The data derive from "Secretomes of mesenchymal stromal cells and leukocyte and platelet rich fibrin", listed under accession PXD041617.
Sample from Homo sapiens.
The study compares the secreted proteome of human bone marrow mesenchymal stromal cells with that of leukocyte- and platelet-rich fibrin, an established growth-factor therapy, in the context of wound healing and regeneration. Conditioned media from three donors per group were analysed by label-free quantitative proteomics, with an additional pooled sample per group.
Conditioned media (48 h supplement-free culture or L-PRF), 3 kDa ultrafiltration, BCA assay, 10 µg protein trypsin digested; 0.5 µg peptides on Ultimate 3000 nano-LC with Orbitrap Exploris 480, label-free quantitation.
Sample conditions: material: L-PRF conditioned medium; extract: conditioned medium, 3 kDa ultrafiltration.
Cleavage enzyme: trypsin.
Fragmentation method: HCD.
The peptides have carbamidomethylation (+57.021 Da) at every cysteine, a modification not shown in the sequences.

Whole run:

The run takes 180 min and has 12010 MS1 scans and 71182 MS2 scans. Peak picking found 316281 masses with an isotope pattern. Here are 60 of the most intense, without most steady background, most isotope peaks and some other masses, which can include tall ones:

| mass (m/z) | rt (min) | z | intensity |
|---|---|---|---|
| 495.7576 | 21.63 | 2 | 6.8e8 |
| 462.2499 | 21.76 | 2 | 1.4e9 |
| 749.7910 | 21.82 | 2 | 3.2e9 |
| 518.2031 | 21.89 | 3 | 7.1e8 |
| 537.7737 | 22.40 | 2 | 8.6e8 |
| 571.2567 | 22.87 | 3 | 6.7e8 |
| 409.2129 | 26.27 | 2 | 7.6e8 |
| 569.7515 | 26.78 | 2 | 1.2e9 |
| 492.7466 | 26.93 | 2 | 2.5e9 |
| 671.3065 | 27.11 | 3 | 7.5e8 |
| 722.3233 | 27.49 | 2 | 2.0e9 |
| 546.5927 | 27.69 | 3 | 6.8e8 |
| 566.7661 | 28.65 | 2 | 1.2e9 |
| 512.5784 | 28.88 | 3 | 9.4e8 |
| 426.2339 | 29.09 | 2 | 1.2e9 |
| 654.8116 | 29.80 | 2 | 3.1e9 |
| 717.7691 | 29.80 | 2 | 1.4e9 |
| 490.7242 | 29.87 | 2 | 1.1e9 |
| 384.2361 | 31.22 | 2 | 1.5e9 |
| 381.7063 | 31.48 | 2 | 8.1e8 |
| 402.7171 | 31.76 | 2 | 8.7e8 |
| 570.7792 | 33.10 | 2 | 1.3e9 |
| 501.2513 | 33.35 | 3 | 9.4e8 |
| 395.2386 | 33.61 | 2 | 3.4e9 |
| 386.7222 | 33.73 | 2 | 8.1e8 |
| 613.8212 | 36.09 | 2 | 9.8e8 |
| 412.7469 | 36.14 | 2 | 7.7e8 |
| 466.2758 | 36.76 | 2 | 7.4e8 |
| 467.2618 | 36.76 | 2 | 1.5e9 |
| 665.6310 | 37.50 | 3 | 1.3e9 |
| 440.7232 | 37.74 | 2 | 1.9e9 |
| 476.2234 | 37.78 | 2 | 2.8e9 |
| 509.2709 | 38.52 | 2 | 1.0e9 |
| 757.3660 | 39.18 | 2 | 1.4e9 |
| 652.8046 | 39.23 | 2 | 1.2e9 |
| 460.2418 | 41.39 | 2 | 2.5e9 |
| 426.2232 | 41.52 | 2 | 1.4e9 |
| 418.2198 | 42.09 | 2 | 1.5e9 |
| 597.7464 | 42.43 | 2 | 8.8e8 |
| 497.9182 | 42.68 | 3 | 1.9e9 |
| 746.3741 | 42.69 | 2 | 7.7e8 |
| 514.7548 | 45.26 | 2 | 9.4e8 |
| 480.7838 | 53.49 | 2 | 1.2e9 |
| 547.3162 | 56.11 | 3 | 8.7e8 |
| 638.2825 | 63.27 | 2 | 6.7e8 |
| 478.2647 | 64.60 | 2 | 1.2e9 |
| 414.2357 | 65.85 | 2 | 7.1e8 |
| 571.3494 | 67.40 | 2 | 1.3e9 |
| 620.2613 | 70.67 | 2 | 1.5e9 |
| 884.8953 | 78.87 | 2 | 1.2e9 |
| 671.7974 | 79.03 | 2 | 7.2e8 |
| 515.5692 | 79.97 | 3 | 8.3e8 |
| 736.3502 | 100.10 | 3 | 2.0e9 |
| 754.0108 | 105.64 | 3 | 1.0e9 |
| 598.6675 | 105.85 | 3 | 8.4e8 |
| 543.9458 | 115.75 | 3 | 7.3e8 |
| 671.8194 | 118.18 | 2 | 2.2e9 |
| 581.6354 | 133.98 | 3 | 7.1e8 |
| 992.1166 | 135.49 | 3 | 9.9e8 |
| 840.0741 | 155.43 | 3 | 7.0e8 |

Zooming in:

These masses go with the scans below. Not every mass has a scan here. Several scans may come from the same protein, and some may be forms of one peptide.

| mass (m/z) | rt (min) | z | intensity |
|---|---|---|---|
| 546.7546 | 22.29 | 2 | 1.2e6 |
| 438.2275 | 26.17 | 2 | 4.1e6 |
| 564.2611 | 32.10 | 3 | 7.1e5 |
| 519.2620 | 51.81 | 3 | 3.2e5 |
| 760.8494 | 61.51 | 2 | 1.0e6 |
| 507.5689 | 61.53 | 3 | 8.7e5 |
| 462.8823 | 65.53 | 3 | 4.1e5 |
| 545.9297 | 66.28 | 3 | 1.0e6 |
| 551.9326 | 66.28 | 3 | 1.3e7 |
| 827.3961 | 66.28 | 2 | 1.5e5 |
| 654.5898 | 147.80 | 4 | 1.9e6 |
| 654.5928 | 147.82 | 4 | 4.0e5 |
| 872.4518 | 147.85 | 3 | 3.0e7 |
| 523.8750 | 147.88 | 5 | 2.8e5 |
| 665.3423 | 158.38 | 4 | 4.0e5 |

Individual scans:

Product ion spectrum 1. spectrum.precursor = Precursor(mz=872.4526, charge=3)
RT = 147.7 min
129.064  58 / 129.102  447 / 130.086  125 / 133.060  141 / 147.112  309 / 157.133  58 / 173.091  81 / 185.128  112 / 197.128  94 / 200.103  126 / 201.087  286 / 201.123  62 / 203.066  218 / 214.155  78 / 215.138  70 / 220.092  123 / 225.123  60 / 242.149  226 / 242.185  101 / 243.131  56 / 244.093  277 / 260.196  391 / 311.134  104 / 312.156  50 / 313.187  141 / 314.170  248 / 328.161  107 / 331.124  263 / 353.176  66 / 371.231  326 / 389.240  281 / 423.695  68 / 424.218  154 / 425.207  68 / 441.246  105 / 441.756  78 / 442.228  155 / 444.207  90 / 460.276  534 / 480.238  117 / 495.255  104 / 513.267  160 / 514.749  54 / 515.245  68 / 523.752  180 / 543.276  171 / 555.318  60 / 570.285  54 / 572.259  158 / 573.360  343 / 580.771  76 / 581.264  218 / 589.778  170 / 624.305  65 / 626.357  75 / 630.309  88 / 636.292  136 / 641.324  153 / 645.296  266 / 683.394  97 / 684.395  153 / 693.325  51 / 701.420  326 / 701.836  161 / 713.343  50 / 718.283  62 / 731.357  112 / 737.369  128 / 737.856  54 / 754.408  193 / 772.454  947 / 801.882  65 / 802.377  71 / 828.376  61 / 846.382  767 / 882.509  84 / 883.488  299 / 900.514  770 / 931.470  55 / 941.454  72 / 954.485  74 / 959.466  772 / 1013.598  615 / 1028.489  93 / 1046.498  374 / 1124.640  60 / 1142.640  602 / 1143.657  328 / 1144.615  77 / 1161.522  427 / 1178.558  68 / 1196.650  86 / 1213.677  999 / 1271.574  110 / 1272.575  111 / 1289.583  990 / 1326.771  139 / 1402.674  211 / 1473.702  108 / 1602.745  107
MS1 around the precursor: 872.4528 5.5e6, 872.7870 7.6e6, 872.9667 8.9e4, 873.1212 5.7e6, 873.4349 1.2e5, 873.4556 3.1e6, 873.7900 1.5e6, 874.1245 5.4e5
Interpreted peaks:
  147.112 y1
  260.196 y2
  389.240 y3
  460.276 y4
  573.360 y5
  701.420 y6
  772.454 y7
  900.514 y8
  1013.598 y9
  1142.640 y10
  1213.677 y11
  1326.771 y12
  242.185 b2
  371.231 b3
  543.276 b5
  630.309 b6
  731.357 b7
  846.382 b8
  423.695 b8++
  959.466 b9
  480.238 b9++
  1046.498 b10
  523.752 b10++
  1161.522 b11
  581.264 b11++
  1289.583 b12
  645.296 b12++
  1402.674 b13
  701.836 b13++
  1473.702 b14
  1602.745 b15
  801.882 b15++
  129.102 y1-H2O
  130.086 y1-NH3
  684.395 y6-NH3
  882.509 y8-H2O
  883.488 y8-NH3
  441.756 y8-H2O++
  1196.650 y11-NH3
  713.343 b7-H2O
  828.376 b8-H2O
  941.454 b9-H2O
  1028.489 b10-H2O
  514.749 b10-H2O++
  515.245 b10-NH3++
  572.259 b11-H2O++
  1271.574 b12-H2O
  636.292 b12-H2O++
  693.325 b13-NH3++
  931.470 a9
  157.133 internal IA-CO
  173.091 internal AE-CO
  185.128 internal IA
  200.103 internal QA
  201.087 internal AE
  201.123 internal LS
  203.066 internal DS
  214.155 internal QI-CO
  242.149 internal QI
  244.093 internal DQ
  313.187 internal QIA
  314.170 internal IAE
  328.161 internal QAQ
  331.124 internal SDQ
  441.246 internal LQAQ
  442.228 internal QIAE
  444.207 internal LSDQ
  802.377 b15++ isotope
  1272.575 b12-H2O isotope
Call: KLEGDSTDLSDQIAELQAQIAELK 99%
Protein: Myosin-9 (MYH9, P35579)

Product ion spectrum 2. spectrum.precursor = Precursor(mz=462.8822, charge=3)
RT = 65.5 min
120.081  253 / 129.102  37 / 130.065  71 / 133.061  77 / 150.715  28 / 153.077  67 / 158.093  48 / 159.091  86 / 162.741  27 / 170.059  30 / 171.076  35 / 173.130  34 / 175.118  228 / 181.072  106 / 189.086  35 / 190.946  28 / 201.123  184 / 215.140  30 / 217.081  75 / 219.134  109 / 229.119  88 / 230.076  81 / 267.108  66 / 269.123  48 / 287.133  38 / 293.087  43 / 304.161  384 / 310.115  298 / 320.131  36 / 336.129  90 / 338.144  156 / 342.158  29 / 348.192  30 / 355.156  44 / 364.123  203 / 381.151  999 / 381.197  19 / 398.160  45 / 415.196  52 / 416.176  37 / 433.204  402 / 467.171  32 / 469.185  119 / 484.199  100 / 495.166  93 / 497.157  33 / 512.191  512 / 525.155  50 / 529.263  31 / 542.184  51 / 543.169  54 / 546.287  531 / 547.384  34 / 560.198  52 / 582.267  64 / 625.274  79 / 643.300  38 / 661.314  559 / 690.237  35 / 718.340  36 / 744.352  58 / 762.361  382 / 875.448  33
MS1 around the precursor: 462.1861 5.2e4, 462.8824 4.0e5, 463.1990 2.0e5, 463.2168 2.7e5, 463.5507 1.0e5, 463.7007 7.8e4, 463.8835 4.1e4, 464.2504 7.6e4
Interpreted peaks:
  175.118 y1
  304.161 y2
  433.204 y3
  546.287 y4
  661.314 y5
  762.361 y6
  875.448 y7
  181.072 b1
  310.115 b2
  381.151 b3
  512.191 b4
  625.274 b5
  158.093 y1-NH3
  287.133 y2-NH3
  415.196 y3-H2O
  416.176 y3-NH3
  529.263 y4-NH3
  643.300 y5-H2O
  744.352 y6-H2O
  153.077 a1
  484.199 a4
  189.086 internal TD-CO
  201.123 internal DL-CO
  215.140 internal IT
  217.081 internal TD
  229.119 internal DL
Call: (carb)-HEAMITDLEER 90%
Protein: Myosin-9 (MYH9, P35579)

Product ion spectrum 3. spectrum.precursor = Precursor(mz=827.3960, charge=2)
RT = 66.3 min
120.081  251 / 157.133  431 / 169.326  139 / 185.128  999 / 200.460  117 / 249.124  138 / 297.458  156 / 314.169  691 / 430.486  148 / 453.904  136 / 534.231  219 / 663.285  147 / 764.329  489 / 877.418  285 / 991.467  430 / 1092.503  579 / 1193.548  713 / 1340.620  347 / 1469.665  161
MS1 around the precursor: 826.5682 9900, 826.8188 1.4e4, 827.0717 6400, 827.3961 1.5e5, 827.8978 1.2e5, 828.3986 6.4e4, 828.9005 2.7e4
Interpreted peaks:
  534.231 y4
  663.285 y5
  764.329 y6
  877.418 y7
  991.467 y8
  1092.503 y9
  1193.548 y10
  1340.620 y11
  1469.665 y12
  185.128 b2
  314.169 b3
  157.133 a2
  249.124 internal FT
  120.081 F immonium
Call: IAEFTTNLTEEEEK 99%
Protein: Myosin-9 (MYH9, P35579)

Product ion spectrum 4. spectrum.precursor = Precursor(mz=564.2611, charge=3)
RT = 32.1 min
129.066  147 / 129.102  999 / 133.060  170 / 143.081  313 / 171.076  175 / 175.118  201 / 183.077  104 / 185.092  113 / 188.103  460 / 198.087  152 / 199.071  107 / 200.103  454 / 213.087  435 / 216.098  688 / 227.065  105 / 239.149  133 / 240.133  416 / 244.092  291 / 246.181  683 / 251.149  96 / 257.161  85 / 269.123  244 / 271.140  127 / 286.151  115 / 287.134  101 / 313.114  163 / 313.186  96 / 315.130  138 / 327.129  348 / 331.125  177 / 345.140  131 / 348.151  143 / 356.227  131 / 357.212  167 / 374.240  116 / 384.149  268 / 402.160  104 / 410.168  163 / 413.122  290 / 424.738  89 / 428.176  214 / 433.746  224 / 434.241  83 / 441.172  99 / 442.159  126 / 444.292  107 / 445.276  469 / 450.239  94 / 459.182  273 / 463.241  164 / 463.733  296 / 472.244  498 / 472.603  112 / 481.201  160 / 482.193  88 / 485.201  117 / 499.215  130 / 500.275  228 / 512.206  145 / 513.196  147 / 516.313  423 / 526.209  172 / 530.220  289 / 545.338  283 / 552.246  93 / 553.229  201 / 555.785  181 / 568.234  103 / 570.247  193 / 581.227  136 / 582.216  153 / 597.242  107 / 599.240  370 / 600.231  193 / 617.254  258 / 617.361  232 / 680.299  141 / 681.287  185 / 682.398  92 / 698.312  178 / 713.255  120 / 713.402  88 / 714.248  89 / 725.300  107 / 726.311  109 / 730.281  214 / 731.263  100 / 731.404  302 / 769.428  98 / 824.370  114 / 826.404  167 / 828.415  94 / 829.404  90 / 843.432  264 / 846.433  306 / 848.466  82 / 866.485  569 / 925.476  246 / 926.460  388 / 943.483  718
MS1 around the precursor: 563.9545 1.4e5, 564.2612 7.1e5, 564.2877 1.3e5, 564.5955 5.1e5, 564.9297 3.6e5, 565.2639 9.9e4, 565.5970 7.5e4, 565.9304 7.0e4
Interpreted peaks:
  246.181 y2
  374.240 y3
  445.276 y4
  516.313 y5
  617.361 y6
  731.404 y7
  846.433 y8
  943.483 y9
  472.244 y9++
  216.098 b2
  331.125 b3
  459.182 b4
  530.220 b5
  617.254 b6
  356.227 y3-H2O
  357.212 y3-NH3
  828.415 y8-H2O
  829.404 y8-NH3
  925.476 y9-H2O
  926.460 y9-NH3
  463.241 y9-H2O++
  463.733 y9-NH3++
  198.087 b2-H2O
  199.071 b2-NH3
  313.114 b3-H2O
  441.172 b4-H2O
  442.159 b4-NH3
  512.206 b5-H2O
  513.196 b5-NH3
  599.240 b6-H2O
  600.231 b6-NH3
  730.281 b7-H2O
  731.263 b7-NH3
  188.103 a2
  143.081 internal AA
  185.092 internal PD-CO
  200.103 internal QA
  213.087 internal PD
  244.092 internal DQ
  257.161 internal QK
  269.123 internal QAS-H2O
  271.140 internal AAQ
  287.134 internal QAS
  315.130 internal DQA
  327.129 internal PDN
  345.140 internal TDQ
  402.160 internal DQAS
  428.176 internal PDNT
  499.215 internal PDNTA
  570.247 internal PDNTAA
Call: NTDQASMPDNTAAQKV 99%
Protein: Myosin-9 (MYH9, P35579) (or a close relative)

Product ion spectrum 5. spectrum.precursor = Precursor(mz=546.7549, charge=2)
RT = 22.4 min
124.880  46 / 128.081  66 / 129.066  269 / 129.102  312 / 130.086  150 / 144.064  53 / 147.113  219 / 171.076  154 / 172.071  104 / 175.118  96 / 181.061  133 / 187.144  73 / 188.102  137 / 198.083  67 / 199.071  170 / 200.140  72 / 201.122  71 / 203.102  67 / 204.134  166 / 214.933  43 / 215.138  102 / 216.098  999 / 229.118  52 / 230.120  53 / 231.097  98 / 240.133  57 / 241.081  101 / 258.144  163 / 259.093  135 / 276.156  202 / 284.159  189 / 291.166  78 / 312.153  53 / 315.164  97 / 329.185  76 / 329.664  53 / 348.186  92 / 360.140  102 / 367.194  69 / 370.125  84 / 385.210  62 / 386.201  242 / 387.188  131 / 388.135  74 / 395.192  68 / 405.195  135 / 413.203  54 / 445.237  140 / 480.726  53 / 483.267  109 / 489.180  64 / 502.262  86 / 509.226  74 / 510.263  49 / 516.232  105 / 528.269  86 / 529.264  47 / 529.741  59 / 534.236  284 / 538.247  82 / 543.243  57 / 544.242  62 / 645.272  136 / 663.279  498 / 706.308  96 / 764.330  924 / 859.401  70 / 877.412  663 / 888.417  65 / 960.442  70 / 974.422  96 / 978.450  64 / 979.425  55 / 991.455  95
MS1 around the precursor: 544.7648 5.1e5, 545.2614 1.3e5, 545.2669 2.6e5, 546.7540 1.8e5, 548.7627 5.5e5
Compared with scan 3, the neutral mass is about 561.28 Da lighter. Shared peaks include that scan's y4, y5, y6, y7 and y8.
Interpreted peaks:
  147.113 y1
  276.156 y2
  405.195 y3
  534.236 y4
  663.279 y5
  764.330 y6
  877.412 y7
  991.455 y8
  216.098 b2
  329.185 b3
  129.102 y1-H2O
  130.086 y1-NH3
  258.144 y2-H2O
  387.188 y3-H2O
  516.232 y4-H2O
  645.272 y5-H2O
  859.401 y7-H2O
  974.422 y8-NH3
  199.071 b2-NH3
  312.153 b3-NH3
  413.203 b4-NH3
  188.102 a2
  538.247 parent-NH3++
  187.144 internal LT-CO
  203.102 internal TE-CO
  215.138 internal LT
  231.097 internal TE
  241.081 internal EE-H2O
  259.093 internal EE
  360.140 internal TEE
  370.125 internal EEE-H2O
  388.135 internal EEE
  489.180 internal TEEE
Call: TNLTEEEEK 99%
Protein: Myosin-9 (MYH9, P35579)

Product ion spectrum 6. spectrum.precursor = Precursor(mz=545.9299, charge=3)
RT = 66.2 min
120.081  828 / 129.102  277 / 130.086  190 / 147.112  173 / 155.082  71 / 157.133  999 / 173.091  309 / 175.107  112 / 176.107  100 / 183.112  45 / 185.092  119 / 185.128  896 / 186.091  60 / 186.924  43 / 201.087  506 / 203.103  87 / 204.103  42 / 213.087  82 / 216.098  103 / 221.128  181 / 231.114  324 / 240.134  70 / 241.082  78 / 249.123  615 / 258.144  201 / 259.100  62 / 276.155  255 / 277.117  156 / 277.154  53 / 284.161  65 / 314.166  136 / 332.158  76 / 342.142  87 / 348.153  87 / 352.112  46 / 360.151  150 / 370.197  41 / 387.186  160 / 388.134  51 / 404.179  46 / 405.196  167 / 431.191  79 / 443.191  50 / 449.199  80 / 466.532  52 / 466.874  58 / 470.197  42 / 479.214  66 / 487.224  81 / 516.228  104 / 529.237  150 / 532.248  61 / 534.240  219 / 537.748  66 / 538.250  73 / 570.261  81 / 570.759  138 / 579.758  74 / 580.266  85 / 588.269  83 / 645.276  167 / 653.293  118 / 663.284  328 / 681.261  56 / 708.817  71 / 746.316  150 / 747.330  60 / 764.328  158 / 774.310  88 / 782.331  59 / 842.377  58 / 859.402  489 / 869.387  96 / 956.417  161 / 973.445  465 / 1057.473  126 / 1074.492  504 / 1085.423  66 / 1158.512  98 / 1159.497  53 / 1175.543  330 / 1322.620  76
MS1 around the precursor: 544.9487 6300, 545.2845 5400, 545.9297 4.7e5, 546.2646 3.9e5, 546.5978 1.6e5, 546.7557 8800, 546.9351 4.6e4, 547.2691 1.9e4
Against scan 3, the neutral mass is about 18.01 Da lighter. Shared peaks include that scan's b2, b3, y4 and y5. Shifted by that mass: scan 3's y6 to 746.316, y7 to 859.402, y8 to 973.445, y9 to 1074.492, y10 to 1175.543.
Interpreted peaks:
  147.112 y1
  276.155 y2
  405.196 y3
  203.103 y3++
  534.240 y4
  663.284 y5
  746.316 y6
  859.402 y7
  973.445 y8
  487.224 y8++
  1074.492 y9
  537.748 y9++
  1175.543 y10
  588.269 y10++
  1322.620 y11
  185.128 b2
  314.166 b3
  129.102 y1-H2O
  130.086 y1-NH3
  258.144 y2-H2O
  387.186 y3-H2O
  516.228 y4-H2O
  645.276 y5-H2O
  842.377 y7-NH3
  956.417 y8-NH3
  1057.473 y9-NH3
  529.237 y9-NH3++
  1158.512 y10-NH3
  579.758 y10-NH3++
  653.293 y11-NH3++
  157.133 a2
  173.091 internal AE-CO
  185.092 internal T(-h2o)E-CO
  201.087 internal AE
  213.087 internal T(-h2o)E
  216.098 internal TN
  221.128 internal FT-CO
  231.114 internal FT-H2O
  249.123 internal FT
  277.117 internal EF
  348.153 internal AEF
  388.134 internal EEE
  449.199 internal AEFT
  479.214 internal EFTT
  120.081 F immonium
  538.250 y9++ isotope
Call: IAEFTTNLT(-h2o)EEEEK 75%; alternatively something else 25%
Protein: Myosin-9 (MYH9, P35579), if the peptide is right

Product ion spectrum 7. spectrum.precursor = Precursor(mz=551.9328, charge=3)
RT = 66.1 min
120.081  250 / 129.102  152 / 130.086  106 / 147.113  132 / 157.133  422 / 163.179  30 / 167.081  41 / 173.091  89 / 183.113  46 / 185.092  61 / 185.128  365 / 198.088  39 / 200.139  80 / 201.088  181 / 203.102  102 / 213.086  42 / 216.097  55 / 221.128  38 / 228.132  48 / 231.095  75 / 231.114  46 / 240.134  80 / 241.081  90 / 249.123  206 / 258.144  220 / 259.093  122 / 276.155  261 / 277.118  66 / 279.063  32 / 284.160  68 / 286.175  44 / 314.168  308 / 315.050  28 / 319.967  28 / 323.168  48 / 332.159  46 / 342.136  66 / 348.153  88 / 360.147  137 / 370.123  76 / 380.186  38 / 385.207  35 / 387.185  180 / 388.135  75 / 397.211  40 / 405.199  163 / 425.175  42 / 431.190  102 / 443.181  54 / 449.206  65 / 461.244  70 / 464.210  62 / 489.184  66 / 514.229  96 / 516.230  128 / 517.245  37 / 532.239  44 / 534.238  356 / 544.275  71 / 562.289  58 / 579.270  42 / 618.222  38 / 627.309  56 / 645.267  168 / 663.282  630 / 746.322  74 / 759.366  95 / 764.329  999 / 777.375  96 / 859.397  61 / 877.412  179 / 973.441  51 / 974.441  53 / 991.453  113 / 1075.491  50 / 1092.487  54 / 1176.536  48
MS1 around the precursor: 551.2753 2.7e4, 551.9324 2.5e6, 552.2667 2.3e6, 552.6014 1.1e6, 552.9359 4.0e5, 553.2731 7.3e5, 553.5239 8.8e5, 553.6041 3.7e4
Same neutral mass as scan 3, in a different charge state and at about the same time. The peaks in common include scan 3's b2, b3, y4, y5, y6, y7 and y8.
Interpreted peaks:
  147.113 y1
  276.155 y2
  405.199 y3
  203.102 y3++
  534.238 y4
  663.282 y5
  764.329 y6
  877.412 y7
  991.453 y8
  185.128 b2
  314.168 b3
  461.244 b4
  562.289 b5
  777.375 b7
  129.102 y1-H2O
  130.086 y1-NH3
  258.144 y2-H2O
  387.185 y3-H2O
  516.230 y4-H2O
  645.267 y5-H2O
  746.322 y6-H2O
  859.397 y7-H2O
  973.441 y8-H2O
  544.275 b5-H2O
  759.366 b7-H2O
  157.133 a2
  286.175 a3
  173.091 internal AE-CO
  198.088 internal TN-H2O
  200.139 internal NL-CO
  201.088 internal AE
  213.086 internal TE-H2O
  216.097 internal TN
  221.128 internal FT-CO
  228.132 internal NL
  231.095 internal TE
  231.114 internal FT-H2O
  241.081 internal EE-H2O
  249.123 internal FT
  259.093 internal EE
  277.118 internal EF
  348.153 internal AEF
  370.123 internal EEE-H2O
  388.135 internal EEE
  464.210 internal FTTN
  489.184 internal TEEE
  120.081 F immonium
  974.441 y8-H2O isotope
Call: IAEFTTNLTEEEEK 99%
Protein: Myosin-9 (MYH9, P35579)

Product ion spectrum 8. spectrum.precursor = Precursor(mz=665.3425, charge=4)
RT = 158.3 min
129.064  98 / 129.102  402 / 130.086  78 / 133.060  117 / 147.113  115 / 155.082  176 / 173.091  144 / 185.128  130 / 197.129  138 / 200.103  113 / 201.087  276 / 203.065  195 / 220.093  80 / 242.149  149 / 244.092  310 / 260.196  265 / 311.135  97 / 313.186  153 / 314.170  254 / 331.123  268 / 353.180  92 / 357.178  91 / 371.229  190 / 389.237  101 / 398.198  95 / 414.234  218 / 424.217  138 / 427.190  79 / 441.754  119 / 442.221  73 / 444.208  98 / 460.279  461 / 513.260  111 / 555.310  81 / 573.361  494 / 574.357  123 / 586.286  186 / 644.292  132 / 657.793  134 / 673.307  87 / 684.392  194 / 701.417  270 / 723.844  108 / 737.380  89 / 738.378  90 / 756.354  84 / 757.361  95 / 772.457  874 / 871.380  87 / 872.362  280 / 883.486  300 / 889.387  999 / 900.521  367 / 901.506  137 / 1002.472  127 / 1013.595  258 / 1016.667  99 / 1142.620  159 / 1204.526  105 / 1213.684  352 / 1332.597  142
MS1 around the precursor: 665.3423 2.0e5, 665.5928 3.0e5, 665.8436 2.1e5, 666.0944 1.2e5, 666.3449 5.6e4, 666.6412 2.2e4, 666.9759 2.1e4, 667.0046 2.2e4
Relative to scan 1, this peptide measures about 43.00 Da heavier. Recurring here: scan 1's y4, y5, y6, y7, y8, y9, y10 and y11. Moved by the same mass: that scan's b3 to 414.234, b5 to 586.286, b6 to 673.307, b8 to 889.387, b9 to 1002.472.
Interpreted peaks:
  147.113 y1
  260.196 y2
  389.237 y3
  460.279 y4
  573.361 y5
  701.417 y6
  772.457 y7
  900.521 y8
  1013.595 y9
  1142.620 y10
  1213.684 y11
  414.234 b3
  586.286 b5
  673.307 b6
  889.387 b8
  1002.472 b9
  1204.526 b11
  1332.597 b12
  129.102 y1-H2O
  130.086 y1-NH3
  371.229 y3-H2O
  684.392 y6-NH3
  883.486 y8-NH3
  441.754 y8-H2O++
  756.354 b7-H2O
  871.380 b8-H2O
  872.362 b8-NH3
  657.793 b12-H2O++
  173.091 internal AE-CO
  185.128 internal IA
  200.103 internal QA
  201.087 internal AE
  203.065 internal DS
  242.149 internal QI
  244.092 internal DQ
  313.186 internal QIA
  314.170 internal IAE
  331.123 internal SDQ
  357.178 internal DQI
  444.208 internal LSDQ
Call: (carb)-KLEGDSTDLSDQIAELQAQIAELK 65%; alternatively something else 35%
Protein: Myosin-9 (MYH9, P35579), if the peptide is right

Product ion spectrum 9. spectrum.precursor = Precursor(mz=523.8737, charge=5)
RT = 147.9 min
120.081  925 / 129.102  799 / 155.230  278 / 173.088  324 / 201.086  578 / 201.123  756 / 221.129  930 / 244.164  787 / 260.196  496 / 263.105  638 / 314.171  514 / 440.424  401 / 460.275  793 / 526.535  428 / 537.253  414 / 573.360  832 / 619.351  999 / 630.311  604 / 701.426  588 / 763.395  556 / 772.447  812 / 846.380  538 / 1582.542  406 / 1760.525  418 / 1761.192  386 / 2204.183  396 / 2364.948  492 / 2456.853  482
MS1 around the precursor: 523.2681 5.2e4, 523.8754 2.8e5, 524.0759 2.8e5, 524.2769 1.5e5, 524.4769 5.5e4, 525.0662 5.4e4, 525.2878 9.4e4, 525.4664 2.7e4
Same neutral mass as scan 1, in a different charge state and at about the same time. Recurring here: that scan's b6, b8, y2, y4, y5, y6 and y7.
Interpreted peaks:
  260.196 y2
  460.275 y4
  573.360 y5
  701.426 y6
  772.447 y7
  630.311 b6
  846.380 b8
  129.102 y1-H2O
  314.171 internal IAE
Call: KLEGDSTDLSDQIAELQAQIAELK 90%
Protein: Myosin-9 (MYH9, P35579)

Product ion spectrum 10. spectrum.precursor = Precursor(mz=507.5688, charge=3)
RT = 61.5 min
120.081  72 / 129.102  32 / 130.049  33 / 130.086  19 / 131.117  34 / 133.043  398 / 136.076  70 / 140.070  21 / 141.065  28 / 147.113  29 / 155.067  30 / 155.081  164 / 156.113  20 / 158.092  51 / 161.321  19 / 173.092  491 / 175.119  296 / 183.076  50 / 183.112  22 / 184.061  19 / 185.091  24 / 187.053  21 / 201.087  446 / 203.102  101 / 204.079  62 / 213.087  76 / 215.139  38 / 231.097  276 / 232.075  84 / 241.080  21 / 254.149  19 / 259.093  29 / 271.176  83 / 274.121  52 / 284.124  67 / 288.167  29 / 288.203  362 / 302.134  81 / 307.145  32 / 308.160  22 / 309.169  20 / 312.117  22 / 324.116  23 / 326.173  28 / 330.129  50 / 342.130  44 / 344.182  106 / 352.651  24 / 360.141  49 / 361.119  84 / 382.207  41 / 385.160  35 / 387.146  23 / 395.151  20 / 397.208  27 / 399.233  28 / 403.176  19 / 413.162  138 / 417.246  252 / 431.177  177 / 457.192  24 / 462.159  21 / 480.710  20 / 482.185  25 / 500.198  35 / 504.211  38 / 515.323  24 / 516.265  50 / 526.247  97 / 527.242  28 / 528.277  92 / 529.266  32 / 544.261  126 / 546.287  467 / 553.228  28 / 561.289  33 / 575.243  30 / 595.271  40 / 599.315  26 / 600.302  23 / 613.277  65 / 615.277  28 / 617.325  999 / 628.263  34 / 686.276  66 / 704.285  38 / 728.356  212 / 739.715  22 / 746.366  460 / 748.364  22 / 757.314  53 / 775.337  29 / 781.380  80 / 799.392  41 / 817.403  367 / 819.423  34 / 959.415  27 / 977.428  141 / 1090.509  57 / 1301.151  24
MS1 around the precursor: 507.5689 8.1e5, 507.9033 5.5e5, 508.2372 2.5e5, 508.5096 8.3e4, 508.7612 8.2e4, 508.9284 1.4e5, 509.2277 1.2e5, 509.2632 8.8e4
Interpreted peaks:
  175.119 y1
  288.203 y2
  417.246 y3
  546.287 y4
  617.325 y5
  309.169 y5++
  746.366 y6
  817.403 y7
  977.428 y8
  1090.509 y9
  201.087 b2
  302.134 b3
  431.177 b4
  544.261 b5
  704.285 b6
  775.337 b7
  158.092 y1-NH3
  271.176 y2-NH3
  399.233 y3-H2O
  528.277 y4-H2O
  529.266 y4-NH3
  599.315 y5-H2O
  600.302 y5-NH3
  728.356 y6-H2O
  799.392 y7-H2O
  959.415 y8-H2O
  480.710 y8-NH3++
  183.076 b2-H2O
  284.124 b3-H2O
  413.162 b4-H2O
  526.247 b5-H2O
  686.276 b6-H2O
  757.314 b7-H2O
  173.092 a2
  516.265 a5
  203.102 internal ET-CO
  204.079 internal CA-CO
  213.087 internal ET-H2O
  231.097 internal ET
  232.075 internal CA
  241.080 internal EE-H2O
  259.093 internal EE
  274.121 internal LC
  312.117 internal EAE-H2O
  326.173 internal TEL-H2O
  330.129 internal EAE
  342.130 internal ETE-H2O
  344.182 internal TEL
  360.141 internal ETE
  361.119 internal CAE
  504.211 internal TELC
  133.043 C(cam) immonium
Call: AETELCAEAEELR 99%
Protein: Myosin-9 (MYH9, P35579)

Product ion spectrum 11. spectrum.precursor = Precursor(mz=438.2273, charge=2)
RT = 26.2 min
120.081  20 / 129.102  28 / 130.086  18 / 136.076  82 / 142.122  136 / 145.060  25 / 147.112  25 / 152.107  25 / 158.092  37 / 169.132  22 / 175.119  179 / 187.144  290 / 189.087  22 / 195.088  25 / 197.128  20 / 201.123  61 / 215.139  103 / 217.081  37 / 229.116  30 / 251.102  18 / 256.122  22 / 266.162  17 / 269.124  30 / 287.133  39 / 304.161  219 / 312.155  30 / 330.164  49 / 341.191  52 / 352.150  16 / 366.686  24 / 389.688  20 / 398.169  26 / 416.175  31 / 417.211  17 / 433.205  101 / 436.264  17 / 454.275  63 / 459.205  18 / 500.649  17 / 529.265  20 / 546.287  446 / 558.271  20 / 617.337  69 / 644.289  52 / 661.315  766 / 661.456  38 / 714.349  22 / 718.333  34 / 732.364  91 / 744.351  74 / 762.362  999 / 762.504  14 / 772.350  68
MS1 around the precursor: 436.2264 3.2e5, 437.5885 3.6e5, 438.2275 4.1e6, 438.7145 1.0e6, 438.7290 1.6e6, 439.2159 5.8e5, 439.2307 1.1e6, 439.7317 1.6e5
Relative to scan 2, the neutral mass is about 511.18 Da lighter. The peaks in common include that scan's y1, y2, y3, y4, y5 and y6.
Interpreted peaks:
  175.119 y1
  304.161 y2
  433.205 y3
  546.287 y4
  661.315 y5
  762.362 y6
  215.139 b2
  330.164 b3
  158.092 y1-NH3
  287.133 y2-NH3
  416.175 y3-NH3
  529.265 y4-NH3
  644.289 y5-NH3
  744.351 y6-H2O
  197.128 b2-H2O
  312.155 b3-H2O
  187.144 a2
  189.087 internal TD-CO
  201.123 internal DL-CO
  217.081 internal TD
  229.116 internal DL
  459.205 internal TDLE
Call: ITDLEER 99%
Protein: Myosin-9 (MYH9, P35579)

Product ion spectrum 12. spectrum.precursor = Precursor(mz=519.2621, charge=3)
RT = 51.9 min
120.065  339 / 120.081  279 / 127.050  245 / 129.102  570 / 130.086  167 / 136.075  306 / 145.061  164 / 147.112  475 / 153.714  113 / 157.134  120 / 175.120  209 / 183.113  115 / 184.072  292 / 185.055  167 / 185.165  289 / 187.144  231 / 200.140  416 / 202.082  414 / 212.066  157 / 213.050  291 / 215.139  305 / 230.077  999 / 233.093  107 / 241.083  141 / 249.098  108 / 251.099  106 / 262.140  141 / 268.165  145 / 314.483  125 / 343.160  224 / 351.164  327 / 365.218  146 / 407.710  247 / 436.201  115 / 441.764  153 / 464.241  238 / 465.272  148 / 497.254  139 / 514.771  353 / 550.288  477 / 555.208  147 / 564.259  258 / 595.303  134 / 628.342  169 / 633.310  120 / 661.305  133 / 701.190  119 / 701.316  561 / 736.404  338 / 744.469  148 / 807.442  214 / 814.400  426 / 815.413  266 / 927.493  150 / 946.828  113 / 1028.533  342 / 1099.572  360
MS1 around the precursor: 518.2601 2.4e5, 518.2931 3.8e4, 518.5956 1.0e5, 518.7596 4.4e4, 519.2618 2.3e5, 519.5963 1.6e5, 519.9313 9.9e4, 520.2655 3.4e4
Interpreted peaks:
  147.112 y1
  262.140 y2
  436.201 y4
  564.259 y5
  701.316 y6
  351.164 y6++
  814.400 y7
  407.710 y7++
  927.493 y8
  464.241 y8++
  1028.533 y9
  514.771 y9++
  1099.572 y10
  550.288 y10++
  230.077 b2
  129.102 y1-H2O
  130.086 y1-NH3
  212.066 b2-H2O
  213.050 b2-NH3
  595.303 b11-H2O++
  202.082 a2
  187.144 internal TL-CO
  215.139 internal TL
  343.160 internal DNI
Call: NDNIATLLHQSSDK 99%
Protein: Myosin-9 (MYH9, P35579)

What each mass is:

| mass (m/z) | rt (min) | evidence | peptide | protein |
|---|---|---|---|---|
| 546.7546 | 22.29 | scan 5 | TNLTEEEEK | MYH9 |
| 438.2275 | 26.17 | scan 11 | ITDLEER | MYH9 |
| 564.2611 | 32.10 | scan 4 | NTDQASMPDNTAAQKV | MYH9 (or a close relative) |
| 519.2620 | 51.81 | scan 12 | NDNIATLLHQSSDK | MYH9 |
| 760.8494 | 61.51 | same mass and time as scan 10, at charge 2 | AETELCAEAEELR | MYH9 |
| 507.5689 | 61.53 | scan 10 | AETELCAEAEELR | MYH9 |
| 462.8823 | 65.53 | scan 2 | (carb)-HEAMITDLEER | MYH9 |
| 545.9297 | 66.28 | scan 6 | IAEFTTNLT(-h2o)EEEEK (uncertain) | MYH9, if the peptide is right |
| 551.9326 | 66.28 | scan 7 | IAEFTTNLTEEEEK | MYH9 |
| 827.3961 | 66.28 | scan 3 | IAEFTTNLTEEEEK | MYH9 |
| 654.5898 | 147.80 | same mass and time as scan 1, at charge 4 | KLEGDSTDLSDQIAELQAQIAELK | MYH9 |
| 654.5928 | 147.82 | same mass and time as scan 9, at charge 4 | KLEGDSTDLSDQIAELQAQIAELK | MYH9 |
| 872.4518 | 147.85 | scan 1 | KLEGDSTDLSDQIAELQAQIAELK | MYH9 |
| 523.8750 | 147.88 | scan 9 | KLEGDSTDLSDQIAELQAQIAELK | MYH9 |
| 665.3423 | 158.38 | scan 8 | (carb)-KLEGDSTDLSDQIAELQAQIAELK (uncertain) | MYH9, if the peptide is right |

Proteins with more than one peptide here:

- Scans 1, 2, 3, 4, 5, 7, 9, 10, 11 and 12: 8 peptides of Myosin-9 (MYH9, P35579). These scans cover residues 359-374, 593-606, 891-903, 1001-1014, 1025-1035 and 1052-1075 of its 1960 residues. 1 of the peptides could also come from a close relative. Scans 6 and 8 may belong here too.